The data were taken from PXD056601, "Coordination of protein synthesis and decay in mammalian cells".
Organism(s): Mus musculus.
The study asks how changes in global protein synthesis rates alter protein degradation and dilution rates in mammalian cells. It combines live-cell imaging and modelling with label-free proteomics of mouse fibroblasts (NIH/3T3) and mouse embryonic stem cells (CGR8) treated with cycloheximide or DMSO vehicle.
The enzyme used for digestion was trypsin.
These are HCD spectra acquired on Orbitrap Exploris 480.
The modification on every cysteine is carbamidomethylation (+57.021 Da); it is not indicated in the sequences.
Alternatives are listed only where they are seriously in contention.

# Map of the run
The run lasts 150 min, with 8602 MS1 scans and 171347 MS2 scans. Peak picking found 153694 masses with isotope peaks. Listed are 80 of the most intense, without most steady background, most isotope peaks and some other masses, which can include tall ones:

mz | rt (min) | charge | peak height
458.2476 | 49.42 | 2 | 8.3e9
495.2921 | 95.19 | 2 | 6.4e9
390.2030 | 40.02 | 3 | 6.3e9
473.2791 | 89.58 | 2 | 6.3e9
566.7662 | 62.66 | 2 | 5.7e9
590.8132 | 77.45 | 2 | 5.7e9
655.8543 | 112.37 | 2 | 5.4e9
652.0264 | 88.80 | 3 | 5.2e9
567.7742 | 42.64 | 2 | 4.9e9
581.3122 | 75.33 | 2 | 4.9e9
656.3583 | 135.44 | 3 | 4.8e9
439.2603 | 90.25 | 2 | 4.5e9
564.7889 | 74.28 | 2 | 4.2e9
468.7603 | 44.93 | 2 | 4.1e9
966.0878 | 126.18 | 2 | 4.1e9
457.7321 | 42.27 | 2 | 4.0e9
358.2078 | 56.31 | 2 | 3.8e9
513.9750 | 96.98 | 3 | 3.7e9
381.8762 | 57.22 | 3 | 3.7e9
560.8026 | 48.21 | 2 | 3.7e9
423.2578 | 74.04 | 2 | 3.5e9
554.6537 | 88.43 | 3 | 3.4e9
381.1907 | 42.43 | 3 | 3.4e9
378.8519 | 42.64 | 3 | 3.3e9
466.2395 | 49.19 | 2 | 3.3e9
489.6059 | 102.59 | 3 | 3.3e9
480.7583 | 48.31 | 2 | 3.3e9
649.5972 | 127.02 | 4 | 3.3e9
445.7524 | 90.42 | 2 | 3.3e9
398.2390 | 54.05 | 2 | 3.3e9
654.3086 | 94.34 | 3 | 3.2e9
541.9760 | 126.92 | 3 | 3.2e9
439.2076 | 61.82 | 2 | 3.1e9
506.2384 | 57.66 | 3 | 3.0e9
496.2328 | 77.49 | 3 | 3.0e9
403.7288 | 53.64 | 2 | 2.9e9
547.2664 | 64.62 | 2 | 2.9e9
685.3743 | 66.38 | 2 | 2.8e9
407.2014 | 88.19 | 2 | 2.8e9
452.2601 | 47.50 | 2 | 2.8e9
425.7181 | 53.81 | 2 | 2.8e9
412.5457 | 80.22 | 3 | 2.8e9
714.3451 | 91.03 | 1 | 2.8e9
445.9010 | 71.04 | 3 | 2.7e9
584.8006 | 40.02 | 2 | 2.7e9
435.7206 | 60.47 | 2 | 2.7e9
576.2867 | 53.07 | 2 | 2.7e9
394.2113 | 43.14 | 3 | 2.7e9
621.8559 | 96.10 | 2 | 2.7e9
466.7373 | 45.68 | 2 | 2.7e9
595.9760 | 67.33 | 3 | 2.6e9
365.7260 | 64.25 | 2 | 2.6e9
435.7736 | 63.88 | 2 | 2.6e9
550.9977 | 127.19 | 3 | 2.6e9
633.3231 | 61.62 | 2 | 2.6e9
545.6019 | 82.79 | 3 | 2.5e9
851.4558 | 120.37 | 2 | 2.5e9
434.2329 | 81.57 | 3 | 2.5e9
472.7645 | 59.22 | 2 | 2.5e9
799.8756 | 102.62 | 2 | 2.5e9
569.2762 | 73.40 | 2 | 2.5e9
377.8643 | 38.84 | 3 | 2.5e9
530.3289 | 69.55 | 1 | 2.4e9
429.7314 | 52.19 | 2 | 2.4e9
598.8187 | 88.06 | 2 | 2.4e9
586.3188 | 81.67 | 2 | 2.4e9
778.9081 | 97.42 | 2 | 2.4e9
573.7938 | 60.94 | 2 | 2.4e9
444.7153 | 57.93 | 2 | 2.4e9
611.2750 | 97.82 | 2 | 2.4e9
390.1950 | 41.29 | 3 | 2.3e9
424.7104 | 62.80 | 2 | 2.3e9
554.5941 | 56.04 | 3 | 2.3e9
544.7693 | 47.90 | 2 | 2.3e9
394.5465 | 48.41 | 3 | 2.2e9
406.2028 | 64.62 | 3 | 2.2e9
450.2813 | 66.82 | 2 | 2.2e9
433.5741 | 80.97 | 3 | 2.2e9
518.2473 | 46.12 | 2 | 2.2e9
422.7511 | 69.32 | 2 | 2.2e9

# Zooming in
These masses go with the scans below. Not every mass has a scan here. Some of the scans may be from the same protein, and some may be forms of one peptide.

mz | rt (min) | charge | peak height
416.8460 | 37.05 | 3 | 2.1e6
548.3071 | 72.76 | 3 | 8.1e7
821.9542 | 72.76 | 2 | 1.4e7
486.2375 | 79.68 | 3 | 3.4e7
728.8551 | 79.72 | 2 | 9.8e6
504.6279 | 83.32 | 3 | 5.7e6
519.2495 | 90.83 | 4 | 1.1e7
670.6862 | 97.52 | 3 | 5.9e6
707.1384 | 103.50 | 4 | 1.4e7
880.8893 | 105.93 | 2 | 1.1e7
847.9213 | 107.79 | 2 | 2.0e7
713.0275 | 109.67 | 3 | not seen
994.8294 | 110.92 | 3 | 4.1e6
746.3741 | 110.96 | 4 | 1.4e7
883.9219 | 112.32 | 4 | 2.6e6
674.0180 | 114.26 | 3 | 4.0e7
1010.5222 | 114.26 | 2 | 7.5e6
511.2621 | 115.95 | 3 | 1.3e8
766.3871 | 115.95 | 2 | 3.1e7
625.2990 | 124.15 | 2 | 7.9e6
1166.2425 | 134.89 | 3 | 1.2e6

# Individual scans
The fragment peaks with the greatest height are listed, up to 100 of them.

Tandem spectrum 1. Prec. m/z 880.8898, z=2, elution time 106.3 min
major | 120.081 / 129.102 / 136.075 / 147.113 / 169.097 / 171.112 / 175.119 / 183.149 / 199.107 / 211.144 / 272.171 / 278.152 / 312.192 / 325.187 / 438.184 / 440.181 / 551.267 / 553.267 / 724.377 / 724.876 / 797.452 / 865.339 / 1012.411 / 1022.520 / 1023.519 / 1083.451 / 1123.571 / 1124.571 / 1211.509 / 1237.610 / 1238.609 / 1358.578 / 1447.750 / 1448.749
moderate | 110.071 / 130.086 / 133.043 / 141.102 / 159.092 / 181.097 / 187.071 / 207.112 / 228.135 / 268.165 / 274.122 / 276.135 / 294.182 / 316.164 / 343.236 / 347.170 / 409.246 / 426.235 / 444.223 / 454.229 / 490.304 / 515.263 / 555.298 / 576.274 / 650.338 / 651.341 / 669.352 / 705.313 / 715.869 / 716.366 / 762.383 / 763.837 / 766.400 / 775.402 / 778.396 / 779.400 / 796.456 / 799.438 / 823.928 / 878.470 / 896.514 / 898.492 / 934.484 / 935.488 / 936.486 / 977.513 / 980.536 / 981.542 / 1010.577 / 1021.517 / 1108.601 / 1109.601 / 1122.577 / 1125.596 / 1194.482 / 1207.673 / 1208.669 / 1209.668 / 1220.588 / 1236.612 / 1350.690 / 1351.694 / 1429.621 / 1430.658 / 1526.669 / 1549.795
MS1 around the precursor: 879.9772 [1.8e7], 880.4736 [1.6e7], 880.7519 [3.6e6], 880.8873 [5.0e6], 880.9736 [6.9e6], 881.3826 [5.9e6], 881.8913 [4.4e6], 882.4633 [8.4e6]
Peak identities: 175.12: y1 +R, 347.17: y3 +GD, 576.27: y5 +TQ, 705.31: y6 +E, 865.34: y7 +C, 1012.41: y8 +F, 1083.45: y9 +A, 1211.51: y10 +Q, 1358.58: y11 +F, 1429.62: y12 +A, 1526.67: y13 +P, 763.84: y13(2+), 1194.48: y10-NH3, 207.11: a2, 120.08: Imm-F, 133.04: Imm-C(cam)
Rank 1: SFPAFQAFCETQGDR 0.99
Looks chimeric with: IPTPLNTSGVQVICMK [z=2] - 147.11: y1, 211.14: b2, 278.15: y2, 312.19: b3, 409.25: b4, 438.18: y3, 551.27: y4, 650.34: y5, 778.40: y6, 934.48: y8, 980.54: b10, 1021.52: y9, 1108.60: b11, 1207.67: b12, 1236.61: y11

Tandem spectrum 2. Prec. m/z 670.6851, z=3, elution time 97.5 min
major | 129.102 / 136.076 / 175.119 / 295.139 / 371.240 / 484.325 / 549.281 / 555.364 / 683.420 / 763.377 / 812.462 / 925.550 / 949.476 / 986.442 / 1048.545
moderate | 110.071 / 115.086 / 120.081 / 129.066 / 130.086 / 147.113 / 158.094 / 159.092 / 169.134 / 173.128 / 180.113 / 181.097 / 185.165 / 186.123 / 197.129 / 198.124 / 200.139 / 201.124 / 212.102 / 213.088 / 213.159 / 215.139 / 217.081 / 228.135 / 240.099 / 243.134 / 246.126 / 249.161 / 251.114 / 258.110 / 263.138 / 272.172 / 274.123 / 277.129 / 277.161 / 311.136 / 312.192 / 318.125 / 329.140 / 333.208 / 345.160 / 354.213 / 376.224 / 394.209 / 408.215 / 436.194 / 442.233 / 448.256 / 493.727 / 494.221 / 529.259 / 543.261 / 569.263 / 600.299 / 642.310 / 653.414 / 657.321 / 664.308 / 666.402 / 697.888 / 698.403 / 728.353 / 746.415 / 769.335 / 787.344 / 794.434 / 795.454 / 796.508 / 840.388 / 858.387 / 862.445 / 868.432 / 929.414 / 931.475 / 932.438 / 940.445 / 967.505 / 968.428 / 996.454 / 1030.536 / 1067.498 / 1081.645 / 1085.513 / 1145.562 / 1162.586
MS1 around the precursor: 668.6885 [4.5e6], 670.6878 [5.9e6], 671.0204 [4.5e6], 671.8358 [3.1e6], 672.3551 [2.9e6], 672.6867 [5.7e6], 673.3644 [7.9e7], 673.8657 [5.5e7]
Peak identities: 175.12: y1 +R, 371.24: y3 +PV, 186.12: y3(2+), 484.33: y4 +I, 555.36: y5 +A, 683.42: y6 +Q, 812.46: y7 +E, 925.55: y8 +L, 1081.65: y10 +GV, 787.34: b7, 858.39: b8 +A, 929.41: b9 +A, 986.44: b10 +G, 493.73: b10(2+), 1085.51: b11 +V, 543.26: b11(2+), 728.35: b14(2+) +LEQ, 158.09: y1-NH3, 354.21: y3-NH3, 666.40: y6-NH3, 569.26: b5-H2O, 769.34: b7-H2O, 968.43: b10-H2O, 1067.50: b11-H2O, 228.14: int AGV, 442.23: int LEQA
Rank 1: EEAKEEAAAGVLEQAIPVR 0.99

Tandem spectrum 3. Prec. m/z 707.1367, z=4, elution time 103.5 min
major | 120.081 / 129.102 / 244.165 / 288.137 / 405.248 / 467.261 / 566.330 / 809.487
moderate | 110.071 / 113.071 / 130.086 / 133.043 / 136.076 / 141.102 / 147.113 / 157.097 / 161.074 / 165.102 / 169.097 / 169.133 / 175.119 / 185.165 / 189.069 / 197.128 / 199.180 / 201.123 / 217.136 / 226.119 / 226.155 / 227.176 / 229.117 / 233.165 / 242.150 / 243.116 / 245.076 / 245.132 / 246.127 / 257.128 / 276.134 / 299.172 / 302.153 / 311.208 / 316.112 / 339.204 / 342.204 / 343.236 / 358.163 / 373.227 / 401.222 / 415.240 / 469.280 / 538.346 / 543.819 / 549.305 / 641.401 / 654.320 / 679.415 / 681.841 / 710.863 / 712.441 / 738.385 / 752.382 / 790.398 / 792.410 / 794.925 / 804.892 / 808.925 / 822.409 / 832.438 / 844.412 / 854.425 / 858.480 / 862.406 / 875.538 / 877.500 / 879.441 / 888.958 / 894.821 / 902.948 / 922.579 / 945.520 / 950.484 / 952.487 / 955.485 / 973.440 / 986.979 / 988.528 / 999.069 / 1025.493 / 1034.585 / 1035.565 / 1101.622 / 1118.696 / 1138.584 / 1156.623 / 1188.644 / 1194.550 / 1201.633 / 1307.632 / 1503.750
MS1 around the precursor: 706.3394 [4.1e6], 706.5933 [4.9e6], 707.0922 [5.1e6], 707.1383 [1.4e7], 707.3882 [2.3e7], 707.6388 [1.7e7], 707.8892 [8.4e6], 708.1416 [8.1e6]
Peak identities: 147.11: y1 +K, 244.17: y2 +P, 343.24: y3 +V, 641.40: y6 +GLQ, 712.44: y7 +A, 809.49: y8 +P, 405.25: y8(2+), 922.58: y9 +L, 1118.70: y11 +PV, 877.50: y16(2+), 999.07: y19(2+) +SGV, 1034.59: y20(2+) +A, 1156.62: y22(2+) +DE, 157.10: b2 +VG, 288.14: b3 +M, 401.22: b4 +L, 790.40: b15(2+), 854.43: b16(2+) +Q, 902.95: b17(2+) +P, 952.49: b18(2+) +V, 130.09: y1-NH3, 226.16: y2-H2O, 129.10: a2, 373.23: a4, 226.12: int PAG, 242.15: int AGL, 299.17: int GLQ, 302.15: int GML, 316.11: int DEA, 339.20: int LPAG, 342.20: int LLD, 358.16: int LDE, 415.24: int GMLL, 467.26: int PAGLQ, 566.33: int PAGLQV, 110.07: Imm-H
Rank 1: VGMLLDEASGVNKHQQPVLPAGLQVPK 0.99

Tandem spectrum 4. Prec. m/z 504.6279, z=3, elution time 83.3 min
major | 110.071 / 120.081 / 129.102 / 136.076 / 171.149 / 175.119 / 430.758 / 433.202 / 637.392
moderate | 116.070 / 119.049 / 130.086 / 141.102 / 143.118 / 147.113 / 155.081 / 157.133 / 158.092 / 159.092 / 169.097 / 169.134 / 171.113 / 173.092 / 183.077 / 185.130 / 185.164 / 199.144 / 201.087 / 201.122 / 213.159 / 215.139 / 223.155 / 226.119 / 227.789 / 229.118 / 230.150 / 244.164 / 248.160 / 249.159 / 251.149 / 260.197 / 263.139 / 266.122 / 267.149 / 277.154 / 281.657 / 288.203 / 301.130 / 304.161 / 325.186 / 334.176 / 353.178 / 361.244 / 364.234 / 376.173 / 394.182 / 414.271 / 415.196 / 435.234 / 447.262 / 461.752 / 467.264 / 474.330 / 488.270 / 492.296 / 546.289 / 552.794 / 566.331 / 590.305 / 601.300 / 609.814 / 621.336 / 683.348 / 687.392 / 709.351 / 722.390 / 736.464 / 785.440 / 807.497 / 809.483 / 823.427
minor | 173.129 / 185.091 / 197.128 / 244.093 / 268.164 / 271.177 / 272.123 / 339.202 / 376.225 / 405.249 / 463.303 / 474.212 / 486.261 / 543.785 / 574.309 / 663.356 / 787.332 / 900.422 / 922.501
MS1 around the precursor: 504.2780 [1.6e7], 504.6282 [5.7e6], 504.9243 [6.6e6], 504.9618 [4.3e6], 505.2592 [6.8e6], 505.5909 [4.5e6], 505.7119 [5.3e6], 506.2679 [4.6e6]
Relative to scan 3, the neutral mass is about 1313.66 Da lighter. Shared peaks include that scan's y1, y2, y8 and y8(2+).
Peak identities: 147.11: y1 +K, 244.16: y2 +P, 809.48: y8, 405.25: y8(2+), 266.12: b2 +HQ, 394.18: b3 +Q, 590.31: b5 +PV, 129.10: y1-H2O, 130.09: y1-NH3, 376.17: b3-H2O, 474.21: b4-NH3, 110.07: Imm-H
Rank 1: HQQPVLPAGLQVPK 0.90

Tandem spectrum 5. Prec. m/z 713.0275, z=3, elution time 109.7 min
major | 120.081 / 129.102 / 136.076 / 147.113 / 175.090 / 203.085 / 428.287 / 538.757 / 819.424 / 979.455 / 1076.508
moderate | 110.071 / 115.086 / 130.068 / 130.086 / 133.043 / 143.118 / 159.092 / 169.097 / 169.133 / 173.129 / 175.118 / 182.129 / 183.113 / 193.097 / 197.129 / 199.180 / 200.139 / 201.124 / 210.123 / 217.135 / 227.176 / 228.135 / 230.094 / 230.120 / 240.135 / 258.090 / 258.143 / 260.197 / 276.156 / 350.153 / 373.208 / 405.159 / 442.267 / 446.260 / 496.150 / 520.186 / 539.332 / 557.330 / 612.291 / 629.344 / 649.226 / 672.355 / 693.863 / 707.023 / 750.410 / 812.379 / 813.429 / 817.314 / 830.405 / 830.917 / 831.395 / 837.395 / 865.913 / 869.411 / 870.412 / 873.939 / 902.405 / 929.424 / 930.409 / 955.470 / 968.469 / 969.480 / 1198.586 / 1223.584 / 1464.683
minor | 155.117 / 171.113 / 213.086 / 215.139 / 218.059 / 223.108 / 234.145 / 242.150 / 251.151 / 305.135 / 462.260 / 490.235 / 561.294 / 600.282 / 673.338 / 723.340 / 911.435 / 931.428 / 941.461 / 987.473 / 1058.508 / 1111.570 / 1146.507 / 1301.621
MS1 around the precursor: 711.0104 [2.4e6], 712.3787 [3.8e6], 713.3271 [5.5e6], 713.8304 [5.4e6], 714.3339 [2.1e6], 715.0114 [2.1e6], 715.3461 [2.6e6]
Peak identities: 147.11: y1 +K, 276.16: y2 +E, 446.26: y4 +GL, 561.29: y5 +D, 629.34: y11(2+), 693.86: y12(2+) +E, 750.41: y13(2+) +L, 873.94: y15(2+) +SC, 955.47: y16(2+) +Y, 228.14: b2 +QV, 129.10: y1-H2O, 130.09: y1-NH3, 258.14: y2-H2O, 130.07: y2-NH3(2+), 210.12: b2-H2O, 723.34: b12-H2O(2+), 837.40: b14-H2O(2+), 865.91: b15-H2O(2+), 987.47: b17-NH3(2+), 200.14: a2, 707.02: precursor-H2O(3+), 133.04: Imm-C(cam), 136.08: Imm-Y
Rank 1: QVYSCLEGLREQLDGLEK 0.99

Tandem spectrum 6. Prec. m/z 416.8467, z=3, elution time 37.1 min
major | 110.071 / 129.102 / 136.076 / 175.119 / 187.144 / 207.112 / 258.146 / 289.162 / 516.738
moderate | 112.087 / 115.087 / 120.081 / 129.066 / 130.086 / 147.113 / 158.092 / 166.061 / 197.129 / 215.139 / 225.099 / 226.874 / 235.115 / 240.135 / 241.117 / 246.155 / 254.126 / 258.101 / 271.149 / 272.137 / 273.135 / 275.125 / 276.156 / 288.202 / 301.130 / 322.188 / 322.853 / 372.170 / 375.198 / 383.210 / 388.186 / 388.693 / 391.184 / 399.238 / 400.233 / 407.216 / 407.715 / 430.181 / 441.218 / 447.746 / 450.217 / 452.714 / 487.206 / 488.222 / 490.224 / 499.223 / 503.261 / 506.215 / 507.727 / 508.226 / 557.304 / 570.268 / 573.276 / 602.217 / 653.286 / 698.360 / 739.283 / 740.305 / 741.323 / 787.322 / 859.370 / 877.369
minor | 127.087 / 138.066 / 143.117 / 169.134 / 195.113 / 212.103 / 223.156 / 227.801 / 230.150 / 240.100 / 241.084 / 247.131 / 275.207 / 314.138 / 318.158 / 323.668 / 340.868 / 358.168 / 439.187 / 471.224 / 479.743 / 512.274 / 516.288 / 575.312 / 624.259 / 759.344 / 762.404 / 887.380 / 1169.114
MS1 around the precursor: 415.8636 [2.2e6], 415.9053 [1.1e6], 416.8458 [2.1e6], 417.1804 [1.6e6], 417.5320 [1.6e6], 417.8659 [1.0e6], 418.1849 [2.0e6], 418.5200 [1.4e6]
Peak identities: 147.11: y1 +K, 276.16: y2 +E, 391.18: y3 +D, 506.22: y4 +D, 653.29: y5 +F, 740.31: y6 +S, 877.37: y7 +H, 439.19: y7(2+), 507.73: y8(2+) +H, 372.17: b3 +AYH, 129.10: y1-H2O, 130.09: y1-NH3, 258.15: y2-H2O, 859.37: y7-H2O, 430.18: y7-H2O(2+), 207.11: a2, 110.07: Imm-H, 120.08: Imm-F, 136.08: Imm-Y
Rank 1: AYHHSFDDEK 0.99

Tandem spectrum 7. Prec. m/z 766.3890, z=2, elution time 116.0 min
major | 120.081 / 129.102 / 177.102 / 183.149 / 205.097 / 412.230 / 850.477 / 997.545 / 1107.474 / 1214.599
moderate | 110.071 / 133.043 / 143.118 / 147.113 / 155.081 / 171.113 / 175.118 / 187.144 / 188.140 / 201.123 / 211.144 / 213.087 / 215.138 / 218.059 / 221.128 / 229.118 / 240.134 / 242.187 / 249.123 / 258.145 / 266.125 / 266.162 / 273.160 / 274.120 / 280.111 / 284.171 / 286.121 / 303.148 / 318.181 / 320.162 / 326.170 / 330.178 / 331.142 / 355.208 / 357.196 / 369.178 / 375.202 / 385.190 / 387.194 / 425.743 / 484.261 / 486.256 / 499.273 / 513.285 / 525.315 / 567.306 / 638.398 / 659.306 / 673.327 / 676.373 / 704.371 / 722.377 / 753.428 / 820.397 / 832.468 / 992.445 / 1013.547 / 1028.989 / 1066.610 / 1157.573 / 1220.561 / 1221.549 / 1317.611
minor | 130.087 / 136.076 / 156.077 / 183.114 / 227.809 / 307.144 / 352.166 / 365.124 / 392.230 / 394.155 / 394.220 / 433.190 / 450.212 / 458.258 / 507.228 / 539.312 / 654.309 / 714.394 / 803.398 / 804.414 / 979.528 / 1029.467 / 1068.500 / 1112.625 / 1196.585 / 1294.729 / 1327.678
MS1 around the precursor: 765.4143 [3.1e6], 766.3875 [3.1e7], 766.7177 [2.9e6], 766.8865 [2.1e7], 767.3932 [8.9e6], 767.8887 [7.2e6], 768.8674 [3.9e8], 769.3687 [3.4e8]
Peak identities: 147.11: y1 +K, 284.17: y2 +H, 355.21: y3 +A, 412.23: y4 +G, 525.32: y5 +I, 638.40: y6 +I, 753.43: y7 +D, 850.48: y8 +P, 425.74: y8(2+), 997.55: y9 +F, 499.27: y9(2+), 1157.57: y10 +C, 1214.60: y11 +G, 1327.68: y12 +L, 205.10: b2 +GF, 318.18: b3 +L, 375.20: b4 +G, 129.10: y1-H2O, 130.09: y1-NH3, 266.16: y2-H2O, 394.22: y4-H2O, 832.47: y8-H2O, 979.53: y9-H2O, 1196.59: y11-H2O, 177.10: a2, 143.12: int LG-CO, 171.11: int LG, 201.12: int DI-CO, 213.09: int PD, 218.06: int GC, 229.12: int DI, 266.13: int GAH, 326.17: int PDI, 331.14: int LGC, 110.07: Imm-H, 120.08: Imm-F, 133.04: Imm-C(cam)
Rank 1: GFLGCFPDIIGAHK 0.99
Looks chimeric with: TIPIDGDFFSYTR [z=2] - 175.12: y1, 215.14: b2, 673.33: y5, 820.40: y6, 992.45: y8, 1107.47: y9, 1220.56: y10, 1317.61: y11

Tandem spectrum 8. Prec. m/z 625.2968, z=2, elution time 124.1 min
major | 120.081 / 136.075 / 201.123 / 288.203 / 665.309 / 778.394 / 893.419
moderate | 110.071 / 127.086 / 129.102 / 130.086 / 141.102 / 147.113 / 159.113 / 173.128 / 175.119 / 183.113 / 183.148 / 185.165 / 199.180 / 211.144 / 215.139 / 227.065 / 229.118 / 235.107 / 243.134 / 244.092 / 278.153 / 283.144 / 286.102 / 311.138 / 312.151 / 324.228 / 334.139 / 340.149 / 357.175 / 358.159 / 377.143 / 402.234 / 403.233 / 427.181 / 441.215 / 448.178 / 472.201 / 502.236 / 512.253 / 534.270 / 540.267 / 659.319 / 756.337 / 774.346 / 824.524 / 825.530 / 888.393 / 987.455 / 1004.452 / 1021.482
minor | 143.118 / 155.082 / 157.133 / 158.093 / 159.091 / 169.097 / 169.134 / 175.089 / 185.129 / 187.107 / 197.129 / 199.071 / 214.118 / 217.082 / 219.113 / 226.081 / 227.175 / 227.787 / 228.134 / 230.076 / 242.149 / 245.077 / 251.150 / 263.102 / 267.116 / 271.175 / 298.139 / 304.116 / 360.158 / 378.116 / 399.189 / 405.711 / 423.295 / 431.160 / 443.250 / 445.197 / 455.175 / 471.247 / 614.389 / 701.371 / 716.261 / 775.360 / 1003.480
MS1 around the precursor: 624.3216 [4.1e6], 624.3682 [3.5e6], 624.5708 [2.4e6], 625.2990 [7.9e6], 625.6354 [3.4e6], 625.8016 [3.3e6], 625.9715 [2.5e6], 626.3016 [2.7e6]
Peak identities: 175.12: y1 +R, 288.20: y2 +L, 403.23: y3 +D, 534.27: y4 +M, 665.31: y5 +M, 778.39: y6 +L, 893.42: y7 +D, 1021.48: y8 +Q, 229.12: b2 +DL, 357.18: b3 +Q, 472.20: b4 +D, 158.09: y1-NH3, 271.18: y2-NH3, 1004.45: y8-NH3, 502.24: y8-H2O(2+), 340.15: b3-NH3, 455.18: b4-NH3, 201.12: a2, 242.15: int LQ, 244.09: int QD, 360.16: int DLM, 378.12: int MMD
Rank 1: DLQDLMMDLR 0.99

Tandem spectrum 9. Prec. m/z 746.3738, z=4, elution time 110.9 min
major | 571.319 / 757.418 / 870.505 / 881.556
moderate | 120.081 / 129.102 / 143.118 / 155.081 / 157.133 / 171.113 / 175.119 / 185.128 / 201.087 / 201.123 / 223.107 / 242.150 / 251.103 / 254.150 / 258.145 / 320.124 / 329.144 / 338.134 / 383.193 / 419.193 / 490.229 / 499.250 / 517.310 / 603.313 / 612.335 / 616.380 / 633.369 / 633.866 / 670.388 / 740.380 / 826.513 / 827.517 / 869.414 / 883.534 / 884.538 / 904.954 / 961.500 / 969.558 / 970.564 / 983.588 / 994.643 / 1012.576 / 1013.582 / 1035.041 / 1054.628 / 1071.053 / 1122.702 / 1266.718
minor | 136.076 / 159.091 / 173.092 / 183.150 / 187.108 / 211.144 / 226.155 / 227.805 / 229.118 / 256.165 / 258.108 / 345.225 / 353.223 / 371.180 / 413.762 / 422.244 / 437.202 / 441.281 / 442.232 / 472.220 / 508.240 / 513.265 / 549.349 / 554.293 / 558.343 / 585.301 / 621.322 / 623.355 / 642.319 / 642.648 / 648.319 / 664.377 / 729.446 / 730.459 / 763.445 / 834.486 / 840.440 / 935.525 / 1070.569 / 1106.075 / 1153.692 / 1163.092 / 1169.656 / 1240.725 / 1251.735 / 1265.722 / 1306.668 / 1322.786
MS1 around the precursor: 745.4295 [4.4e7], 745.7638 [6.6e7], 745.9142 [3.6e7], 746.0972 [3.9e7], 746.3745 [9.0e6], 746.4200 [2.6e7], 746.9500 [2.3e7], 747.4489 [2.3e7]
Peak identities: 175.12: y1 +R, 549.35: y4 +VFK, 664.38: y5 +D, 763.45: y6 +V, 834.49: y7 +A, 935.53: y8 +T, 1306.67: y11 +ENQ, 840.44: y15(2+), 904.95: y16(2+) +E, 961.50: y17(2+) +L, 1035.04: y18(2+) +F, 1106.08: y20(2+) +AA, 1163.09: y21(2+) +N, 185.13: b2 +AL, 256.17: b3 +A, 157.13: a2, 120.08: Imm-F, 159.09: Imm-W
Rank 1: ALAESWNAAFLESSAKENQTAVDVFKR 0.90
Looks chimeric with: AVAEQIPLLVQGVR [z=2] - 171.11: b2, 242.15: b3, 499.25: b5, 612.34: b6, 881.56: y8, 994.64: y9, 1122.70: y10, 1251.74: y11

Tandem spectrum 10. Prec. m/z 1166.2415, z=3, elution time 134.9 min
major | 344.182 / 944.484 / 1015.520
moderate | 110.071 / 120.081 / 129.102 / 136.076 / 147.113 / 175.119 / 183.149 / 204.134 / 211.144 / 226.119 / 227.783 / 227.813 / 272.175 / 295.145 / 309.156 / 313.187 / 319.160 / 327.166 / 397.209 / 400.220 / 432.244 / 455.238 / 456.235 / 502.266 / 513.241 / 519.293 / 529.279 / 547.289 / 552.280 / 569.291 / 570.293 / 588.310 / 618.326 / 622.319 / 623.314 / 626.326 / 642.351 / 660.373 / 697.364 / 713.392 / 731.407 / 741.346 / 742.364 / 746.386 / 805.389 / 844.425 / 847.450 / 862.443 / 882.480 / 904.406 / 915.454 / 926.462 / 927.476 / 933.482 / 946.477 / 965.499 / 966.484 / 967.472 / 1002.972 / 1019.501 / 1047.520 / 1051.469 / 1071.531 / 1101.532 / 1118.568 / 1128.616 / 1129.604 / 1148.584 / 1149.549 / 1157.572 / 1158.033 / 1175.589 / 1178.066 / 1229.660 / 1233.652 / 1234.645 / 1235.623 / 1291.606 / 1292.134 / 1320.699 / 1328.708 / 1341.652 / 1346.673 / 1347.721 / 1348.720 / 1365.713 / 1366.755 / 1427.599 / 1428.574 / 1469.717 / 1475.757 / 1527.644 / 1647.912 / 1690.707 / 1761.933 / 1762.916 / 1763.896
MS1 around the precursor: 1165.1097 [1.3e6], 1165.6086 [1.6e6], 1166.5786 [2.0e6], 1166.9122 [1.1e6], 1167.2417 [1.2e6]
Peak identities: 147.11: y1 +K, 204.13: y2 +G, 319.16: y3 +D, 432.24: y4 +L, 618.33: y5 +W, 746.39: y6 +Q, 944.48: y8 +PT, 1015.52: y9 +A, 1128.62: y10 +L, 1229.66: y11 +T, 1328.71: y12 +V, 547.29: b6, 660.37: b7 +L, 731.41: b8 +A, 862.44: b9 +M, 933.48: b10 +A, 1047.52: b11 +N, 1118.57: b12 +A, 1175.59: b13 +G, 129.10: y1-H2O, 926.46: y8-H2O, 529.28: b6-H2O, 642.35: b7-H2O, 713.39: b8-H2O, 844.43: b9-H2O, 1101.53: b12-NH3, 1157.57: b13-H2O, 519.29: a6, 226.12: int AGP, 309.16: int PTQ-H2O, 327.17: int PTQ, 626.33: int PTQWL, 120.08: Imm-F
Rank 1: FTGAGILAMANAGPDTNGSQFFVTLAPTQWLDGK 0.99
Looks chimeric with: ALQLLDEVLHTMPIADPQPLD [z=2] - 313.19: b3, 344.18: y3, 569.29: y5, 965.50: y9

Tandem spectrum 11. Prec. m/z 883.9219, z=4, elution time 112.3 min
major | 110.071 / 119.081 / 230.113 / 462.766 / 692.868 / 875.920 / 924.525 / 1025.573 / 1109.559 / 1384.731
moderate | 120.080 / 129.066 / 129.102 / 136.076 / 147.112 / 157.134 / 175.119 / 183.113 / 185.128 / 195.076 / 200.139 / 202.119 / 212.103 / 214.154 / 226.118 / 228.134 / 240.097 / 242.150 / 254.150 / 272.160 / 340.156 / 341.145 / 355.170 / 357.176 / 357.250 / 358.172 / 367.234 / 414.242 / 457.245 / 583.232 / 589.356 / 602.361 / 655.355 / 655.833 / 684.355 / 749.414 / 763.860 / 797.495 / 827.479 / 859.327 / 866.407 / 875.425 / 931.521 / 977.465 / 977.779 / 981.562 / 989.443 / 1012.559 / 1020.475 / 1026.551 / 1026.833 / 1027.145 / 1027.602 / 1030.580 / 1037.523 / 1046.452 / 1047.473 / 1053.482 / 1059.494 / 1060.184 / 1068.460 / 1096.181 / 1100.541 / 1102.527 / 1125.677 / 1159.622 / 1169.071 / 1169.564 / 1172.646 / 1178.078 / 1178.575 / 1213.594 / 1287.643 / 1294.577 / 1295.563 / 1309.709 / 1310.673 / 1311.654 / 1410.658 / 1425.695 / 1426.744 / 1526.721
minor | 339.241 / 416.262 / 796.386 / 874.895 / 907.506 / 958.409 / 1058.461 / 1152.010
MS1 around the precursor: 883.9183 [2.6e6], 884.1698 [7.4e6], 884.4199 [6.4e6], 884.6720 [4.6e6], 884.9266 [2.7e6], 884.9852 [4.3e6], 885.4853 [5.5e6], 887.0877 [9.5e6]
Peak identities: 175.12: y1 +R, 416.26: y3 +LQ, 602.36: y5 +SV, 827.48: y7 +PQ, 414.24: y7(2+), 924.53: y8 +P, 462.77: y8(2+), 1025.57: y9 +T, 1172.65: y10 +F, 1309.71: y11 +H, 655.36: y11(2+), 1109.56: y18(2+), 1178.08: y19(2+) +H, 1213.59: y20(2+) +A, 230.11: b2 +TQ, 358.17: b3 +Q, 457.25: b4 +V, 977.78: b24(3+), 907.51: y8-NH3, 1100.54: y18-H2O(2+), 1169.07: y19-H2O(2+), 1169.56: y19-NH3(2+), 212.10: b2-H2O, 341.15: b3-NH3, 1046.45: b17-NH3(2+), 202.12: a2, 200.14: int QV-CO, 214.15: int LQ-CO, 226.12: int PQ, 228.13: int QV, 242.15: int LQ, 357.18: int QVE, 110.07: Imm-H, 120.08: Imm-F, 136.08: Imm-Y, 1178.58: y19(2+) M+1
Rank 1: TQQVEQDMFAHPYQYELDHFTPPQSVLQR 0.99

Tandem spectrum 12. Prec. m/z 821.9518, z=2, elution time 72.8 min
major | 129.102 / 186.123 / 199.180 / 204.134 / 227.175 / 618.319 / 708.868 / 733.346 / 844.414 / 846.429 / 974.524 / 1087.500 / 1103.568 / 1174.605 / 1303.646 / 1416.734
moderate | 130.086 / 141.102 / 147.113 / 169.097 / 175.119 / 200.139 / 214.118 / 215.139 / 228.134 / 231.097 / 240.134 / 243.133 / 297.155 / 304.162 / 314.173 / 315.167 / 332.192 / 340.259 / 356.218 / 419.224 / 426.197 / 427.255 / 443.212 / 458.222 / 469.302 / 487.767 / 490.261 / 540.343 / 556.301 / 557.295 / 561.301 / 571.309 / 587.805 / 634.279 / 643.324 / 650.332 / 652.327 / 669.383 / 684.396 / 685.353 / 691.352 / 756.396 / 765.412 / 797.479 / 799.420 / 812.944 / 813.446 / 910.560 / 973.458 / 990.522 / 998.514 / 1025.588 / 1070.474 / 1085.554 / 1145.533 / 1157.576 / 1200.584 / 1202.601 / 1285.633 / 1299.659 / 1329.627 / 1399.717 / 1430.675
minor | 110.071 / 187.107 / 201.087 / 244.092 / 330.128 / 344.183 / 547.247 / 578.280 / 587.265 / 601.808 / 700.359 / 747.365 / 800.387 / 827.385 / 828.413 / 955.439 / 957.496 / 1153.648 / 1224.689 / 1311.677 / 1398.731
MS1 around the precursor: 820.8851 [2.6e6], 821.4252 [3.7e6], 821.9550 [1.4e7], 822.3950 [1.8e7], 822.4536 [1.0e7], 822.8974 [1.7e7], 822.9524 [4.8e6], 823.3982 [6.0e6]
Peak identities: 147.11: y1 +K, 204.13: y2 +G, 332.19: y3 +Q, 419.22: y4 +S, 490.26: y5 +A, 561.30: y6 +A, 618.32: y7 +G, 733.35: y8 +D, 846.43: y9 +I, 974.52: y10 +K, 487.77: y10(2+), 1103.57: y11 +E, 1174.61: y12 +A, 587.81: y12(2+), 1303.65: y13 +E, 652.33: y13(2+), 1416.73: y14 +L, 708.87: y14(2+), 765.41: y15(2+) +I, 227.18: b2 +II, 340.26: b3 +L, 469.30: b4 +E, 540.34: b5 +A, 669.38: b6 +E, 797.48: b7 +K, 910.56: b8 +I, 1025.59: b9 +D, 1153.65: b11 +GA, 1224.69: b12 +A, 129.10: y1-H2O, 130.09: y1-NH3, 186.12: y2-H2O, 187.11: y2-NH3, 315.17: y3-NH3, 828.41: y9-H2O, 957.50: y10-NH3, 1085.55: y11-H2O, 1157.58: y12-NH3, 1285.63: y13-H2O, 643.32: y13-H2O(2+), 1398.73: y14-H2O, 1399.72: y14-NH3, 700.36: y14-NH3(2+), 199.18: a2, 812.94: precursor-H2O(2+), 813.45: precursor-NH3(2+), 201.09: int EA, 215.14: int LE-CO, 243.13: int LE, 244.09: int DGA, 314.17: int LEA, 330.13: int EAE, 356.22: int ILE, 427.26: int ILEA, 443.21: int LEAE, 458.22: int EAEK
Rank 1: IILEAEKIDGAASQGK 0.99
Looks chimeric with: NVTELNEPLSNEER [z=2] - 175.12: y1, 214.12: b2, 304.16: y2, 547.25: y4, 557.30: b5, 634.28: y5, 747.37: y6, 844.41: y7, 973.46: y8, 1087.50: y9, 1200.58: y10, 1329.63: y11, 1430.68: y12

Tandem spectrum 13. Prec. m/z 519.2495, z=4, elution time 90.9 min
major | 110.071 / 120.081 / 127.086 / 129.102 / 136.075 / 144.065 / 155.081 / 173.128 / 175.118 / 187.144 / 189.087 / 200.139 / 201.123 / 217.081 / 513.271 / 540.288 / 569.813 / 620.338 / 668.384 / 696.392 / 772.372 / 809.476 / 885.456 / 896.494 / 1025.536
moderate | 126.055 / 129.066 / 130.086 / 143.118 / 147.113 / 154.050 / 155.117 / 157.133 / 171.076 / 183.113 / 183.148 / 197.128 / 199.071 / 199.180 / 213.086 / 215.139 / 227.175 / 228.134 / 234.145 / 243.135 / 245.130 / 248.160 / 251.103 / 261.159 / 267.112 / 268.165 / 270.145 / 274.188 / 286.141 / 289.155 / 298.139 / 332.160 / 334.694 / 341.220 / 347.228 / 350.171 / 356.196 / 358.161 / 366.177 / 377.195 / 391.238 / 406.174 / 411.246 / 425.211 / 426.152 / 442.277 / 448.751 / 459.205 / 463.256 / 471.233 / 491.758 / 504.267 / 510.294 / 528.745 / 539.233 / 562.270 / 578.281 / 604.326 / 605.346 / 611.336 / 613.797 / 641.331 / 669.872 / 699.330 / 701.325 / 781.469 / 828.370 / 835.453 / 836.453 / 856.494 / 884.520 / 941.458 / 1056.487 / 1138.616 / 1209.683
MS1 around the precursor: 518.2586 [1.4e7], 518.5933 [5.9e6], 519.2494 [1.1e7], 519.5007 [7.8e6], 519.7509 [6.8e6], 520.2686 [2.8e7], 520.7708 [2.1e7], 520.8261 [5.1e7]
Peak identities: 175.12: y1 +R, 425.21: y3 +SY, 562.27: y4 +H, 699.33: y5 +H, 350.17: y5(2+), 828.37: y6 +E, 941.46: y7 +L, 471.23: y7(2+), 1056.49: y8 +D, 528.75: y8(2+), 578.28: y9(2+) +V, 613.80: y10(2+) +A, 227.18: b2 +LL, 701.33: b6, 406.17: y6-NH3(2+), 199.18: a2, 286.14: int AVD, 358.16: int DLE, 110.07: Imm-H, 120.08: Imm-F, 136.08: Imm-Y
Rank 1: LLGCQEFAVDLEHHSYR 0.99

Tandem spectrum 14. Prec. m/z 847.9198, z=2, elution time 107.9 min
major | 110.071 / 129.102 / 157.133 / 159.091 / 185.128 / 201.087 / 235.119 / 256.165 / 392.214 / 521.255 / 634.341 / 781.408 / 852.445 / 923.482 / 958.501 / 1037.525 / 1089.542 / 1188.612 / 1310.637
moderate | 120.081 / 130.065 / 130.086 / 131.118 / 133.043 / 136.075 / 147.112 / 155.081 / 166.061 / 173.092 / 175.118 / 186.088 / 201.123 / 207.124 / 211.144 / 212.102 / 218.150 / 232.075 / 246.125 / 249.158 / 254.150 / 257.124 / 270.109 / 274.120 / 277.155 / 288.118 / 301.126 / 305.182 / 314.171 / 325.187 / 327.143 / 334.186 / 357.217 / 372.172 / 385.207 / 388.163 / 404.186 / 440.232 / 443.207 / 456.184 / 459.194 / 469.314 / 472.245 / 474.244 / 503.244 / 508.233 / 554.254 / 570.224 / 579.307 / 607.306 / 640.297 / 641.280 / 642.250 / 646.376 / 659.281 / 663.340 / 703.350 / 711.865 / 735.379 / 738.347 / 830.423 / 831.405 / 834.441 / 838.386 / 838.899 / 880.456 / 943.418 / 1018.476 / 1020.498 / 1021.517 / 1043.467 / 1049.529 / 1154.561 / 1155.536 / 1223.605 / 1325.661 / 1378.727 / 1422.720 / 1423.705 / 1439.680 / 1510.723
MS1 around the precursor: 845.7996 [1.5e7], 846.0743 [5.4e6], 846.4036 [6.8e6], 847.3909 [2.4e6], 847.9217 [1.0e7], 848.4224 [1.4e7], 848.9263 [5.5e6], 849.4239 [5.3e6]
Peak identities: 147.11: y1 +K, 218.15: y2 +A, 305.18: y3 +S, 392.21: y4 +S, 521.26: y5 +E, 634.34: y6 +L, 781.41: y7 +F, 852.45: y8 +A, 923.48: y9 +A, 1037.53: y10 +N, 1223.61: y11 +W, 1310.64: y12 +S, 1439.68: y13 +E, 1510.72: y14 +A, 185.13: b2 +AL, 256.17: b3 +A, 385.21: b4 +E, 129.10: y1-H2O, 130.09: y1-NH3, 201.12: y2-NH3, 503.24: y5-H2O, 834.44: y8-H2O, 1020.50: y10-NH3, 157.13: a2, 173.09: int AE-CO, 186.09: int NA, 201.09: int AE, 246.13: int SW-CO, 257.12: int NAA, 270.11: int AES-H2O, 274.12: int SW, 288.12: int AES, 314.17: int LAE, 388.16: int SWN, 120.08: Imm-F, 159.09: Imm-W
Rank 1: ALAESWNAAFLESSAK 0.99

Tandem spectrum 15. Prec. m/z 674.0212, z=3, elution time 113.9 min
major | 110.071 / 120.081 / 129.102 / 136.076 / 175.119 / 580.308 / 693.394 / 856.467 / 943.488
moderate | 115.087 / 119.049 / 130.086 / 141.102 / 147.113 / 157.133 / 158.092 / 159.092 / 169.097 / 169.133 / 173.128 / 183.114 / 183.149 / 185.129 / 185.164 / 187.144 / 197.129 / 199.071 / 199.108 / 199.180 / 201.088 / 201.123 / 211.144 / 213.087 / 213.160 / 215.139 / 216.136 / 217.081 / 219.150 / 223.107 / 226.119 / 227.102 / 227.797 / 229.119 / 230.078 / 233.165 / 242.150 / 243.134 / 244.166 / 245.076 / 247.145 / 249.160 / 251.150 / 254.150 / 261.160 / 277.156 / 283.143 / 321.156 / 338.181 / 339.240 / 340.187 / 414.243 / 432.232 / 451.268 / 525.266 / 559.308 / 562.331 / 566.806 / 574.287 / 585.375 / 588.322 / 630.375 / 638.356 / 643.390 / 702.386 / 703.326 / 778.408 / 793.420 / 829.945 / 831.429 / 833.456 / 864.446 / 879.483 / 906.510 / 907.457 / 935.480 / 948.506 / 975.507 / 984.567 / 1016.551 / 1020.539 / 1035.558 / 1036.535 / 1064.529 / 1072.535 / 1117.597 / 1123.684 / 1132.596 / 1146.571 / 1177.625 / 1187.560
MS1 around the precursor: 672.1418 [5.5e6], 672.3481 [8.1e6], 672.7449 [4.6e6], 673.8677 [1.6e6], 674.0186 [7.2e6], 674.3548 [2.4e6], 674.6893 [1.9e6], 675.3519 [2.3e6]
Peak identities: 175.12: y1 +R, 338.18: y2 +Y, 451.27: y3 +L, 580.31: y4 +E, 693.39: y5 +L, 943.49: y7 +SY, 1072.54: y8 +E, 1187.56: y9 +D, 247.15: b2 +FV, 585.38: b5 +KPI, 158.09: y1-NH3, 321.16: y2-NH3, 574.29: b10-NH3(2+), 219.15: a2, 339.24: int KPI, 703.33: int PIFTDE, 120.08: Imm-F, 136.08: Imm-Y
Rank 1: FVKPIFTDESYLELYR 0.99

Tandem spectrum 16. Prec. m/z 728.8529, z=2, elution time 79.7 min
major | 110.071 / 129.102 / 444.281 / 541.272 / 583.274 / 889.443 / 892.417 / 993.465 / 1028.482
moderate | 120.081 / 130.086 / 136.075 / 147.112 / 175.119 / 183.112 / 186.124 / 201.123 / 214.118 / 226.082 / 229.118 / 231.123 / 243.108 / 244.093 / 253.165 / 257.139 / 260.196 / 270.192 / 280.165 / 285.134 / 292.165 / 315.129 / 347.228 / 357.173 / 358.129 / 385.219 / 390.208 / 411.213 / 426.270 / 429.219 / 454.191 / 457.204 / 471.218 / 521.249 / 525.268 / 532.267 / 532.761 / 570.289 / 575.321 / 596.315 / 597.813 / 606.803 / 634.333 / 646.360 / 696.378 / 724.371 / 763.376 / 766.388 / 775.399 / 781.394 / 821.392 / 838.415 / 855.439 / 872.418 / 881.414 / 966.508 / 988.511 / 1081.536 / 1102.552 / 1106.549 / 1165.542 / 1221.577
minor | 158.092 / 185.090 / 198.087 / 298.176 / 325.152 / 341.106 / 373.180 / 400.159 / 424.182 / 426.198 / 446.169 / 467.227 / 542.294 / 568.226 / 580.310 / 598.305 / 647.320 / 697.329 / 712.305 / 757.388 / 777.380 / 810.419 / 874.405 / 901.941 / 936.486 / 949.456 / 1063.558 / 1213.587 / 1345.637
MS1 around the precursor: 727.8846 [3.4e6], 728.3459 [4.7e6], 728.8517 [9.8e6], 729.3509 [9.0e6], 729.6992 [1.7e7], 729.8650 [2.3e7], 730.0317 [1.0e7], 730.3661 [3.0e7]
Peak identities: 175.12: y1 +R, 467.23: y3 +YE, 580.31: y4 +L, 766.39: y5 +W, 881.41: y6 +D, 1028.48: y7 +F, 1165.54: y8 +H, 583.27: y8(2+), 647.32: y9(2+) +K, 292.17: b2 +YK, 158.09: y1-NH3, 411.21: b3-H2O, 400.16: int HFD, 110.07: Imm-H, 120.08: Imm-F, 136.08: Imm-Y
Rank 1: YKHFDWLYER 0.99
Looks chimeric with: IRDPNQGGKDITEEIMSGAR [z=3] - 270.19: b2, 385.22: b3, 390.21: y4, 521.25: y5, 596.32: b5, 634.33: y6, 724.37: b6, 763.38: y7, 781.39: b7, 838.42: b8, 892.42: y8, 966.51: b9, 993.47: y9, 1081.54: b10, 1106.55: y10, 1221.58: y11

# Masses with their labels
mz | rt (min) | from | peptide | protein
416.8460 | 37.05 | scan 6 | AYHHSFDDEK | Ythdc2
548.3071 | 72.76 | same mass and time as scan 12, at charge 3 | IILEAEKIDGAASQGK | Rheb
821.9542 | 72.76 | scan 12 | IILEAEKIDGAASQGK | Rheb
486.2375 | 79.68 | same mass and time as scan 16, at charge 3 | YKHFDWLYER | Snx9
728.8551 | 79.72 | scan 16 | YKHFDWLYER | Snx9
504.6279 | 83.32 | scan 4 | HQQPVLPAGLQVPK | Exosc10
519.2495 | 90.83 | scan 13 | LLGCQEFAVDLEHHSYR | Exosc10
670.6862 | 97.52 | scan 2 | EEAKEEAAAGVLEQAIPVR | Exosc10
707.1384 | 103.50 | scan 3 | VGMLLDEASGVNKHQQPVLPAGLQVPK | Exosc10
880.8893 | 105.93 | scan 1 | SFPAFQAFCETQGDR | Exosc10
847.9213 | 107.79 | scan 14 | ALAESWNAAFLESSAK | Rheb
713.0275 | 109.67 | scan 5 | QVYSCLEGLREQLDGLEK | Ccdc51
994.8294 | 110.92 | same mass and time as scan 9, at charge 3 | ALAESWNAAFLESSAKENQTAVDVFKR | Rheb
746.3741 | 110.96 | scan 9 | ALAESWNAAFLESSAKENQTAVDVFKR | Rheb
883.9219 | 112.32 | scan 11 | TQQVEQDMFAHPYQYELDHFTPPQSVLQR | Exosc10
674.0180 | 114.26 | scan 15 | FVKPIFTDESYLELYR | Exosc10
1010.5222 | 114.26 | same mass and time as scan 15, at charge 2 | FVKPIFTDESYLELYR | Exosc10
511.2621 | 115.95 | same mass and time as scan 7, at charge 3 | GFLGCFPDIIGAHK | Snx9
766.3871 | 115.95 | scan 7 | GFLGCFPDIIGAHK | Snx9
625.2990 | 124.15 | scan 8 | DLQDLMMDLR | Ccdc51
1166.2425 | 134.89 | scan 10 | FTGAGILAMANAGPDTNGSQFFVTLAPTQWLDGK | Ppil1

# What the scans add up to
- Scans 1, 2, 3, 4, 11, 13 and 15: 7 peptides of Exosome complex component 10 (Exosc10, P56960). These scans cover residues 65-79, 124-150, 246-274, 304-320, 481-496 and 752-770 of its 887 residues.
- Scans 5 and 8: 2 peptides of Mitochondrial potassium channel (Ccdc51, Q3URS9). These scans cover residues 258-267 and 307-324 of its 406 residues.
- Scans 7 and 16: 2 peptides of Sorting nexin-9 (Snx9, Q91VH2). These scans cover residues 287-296 and 498-511 of its 595 residues.
- Scans 9, 12 and 14: 3 peptides of GTP-binding protein Rheb (Rheb, Q921J2). These scans cover residues 136-178 of its 184 residues.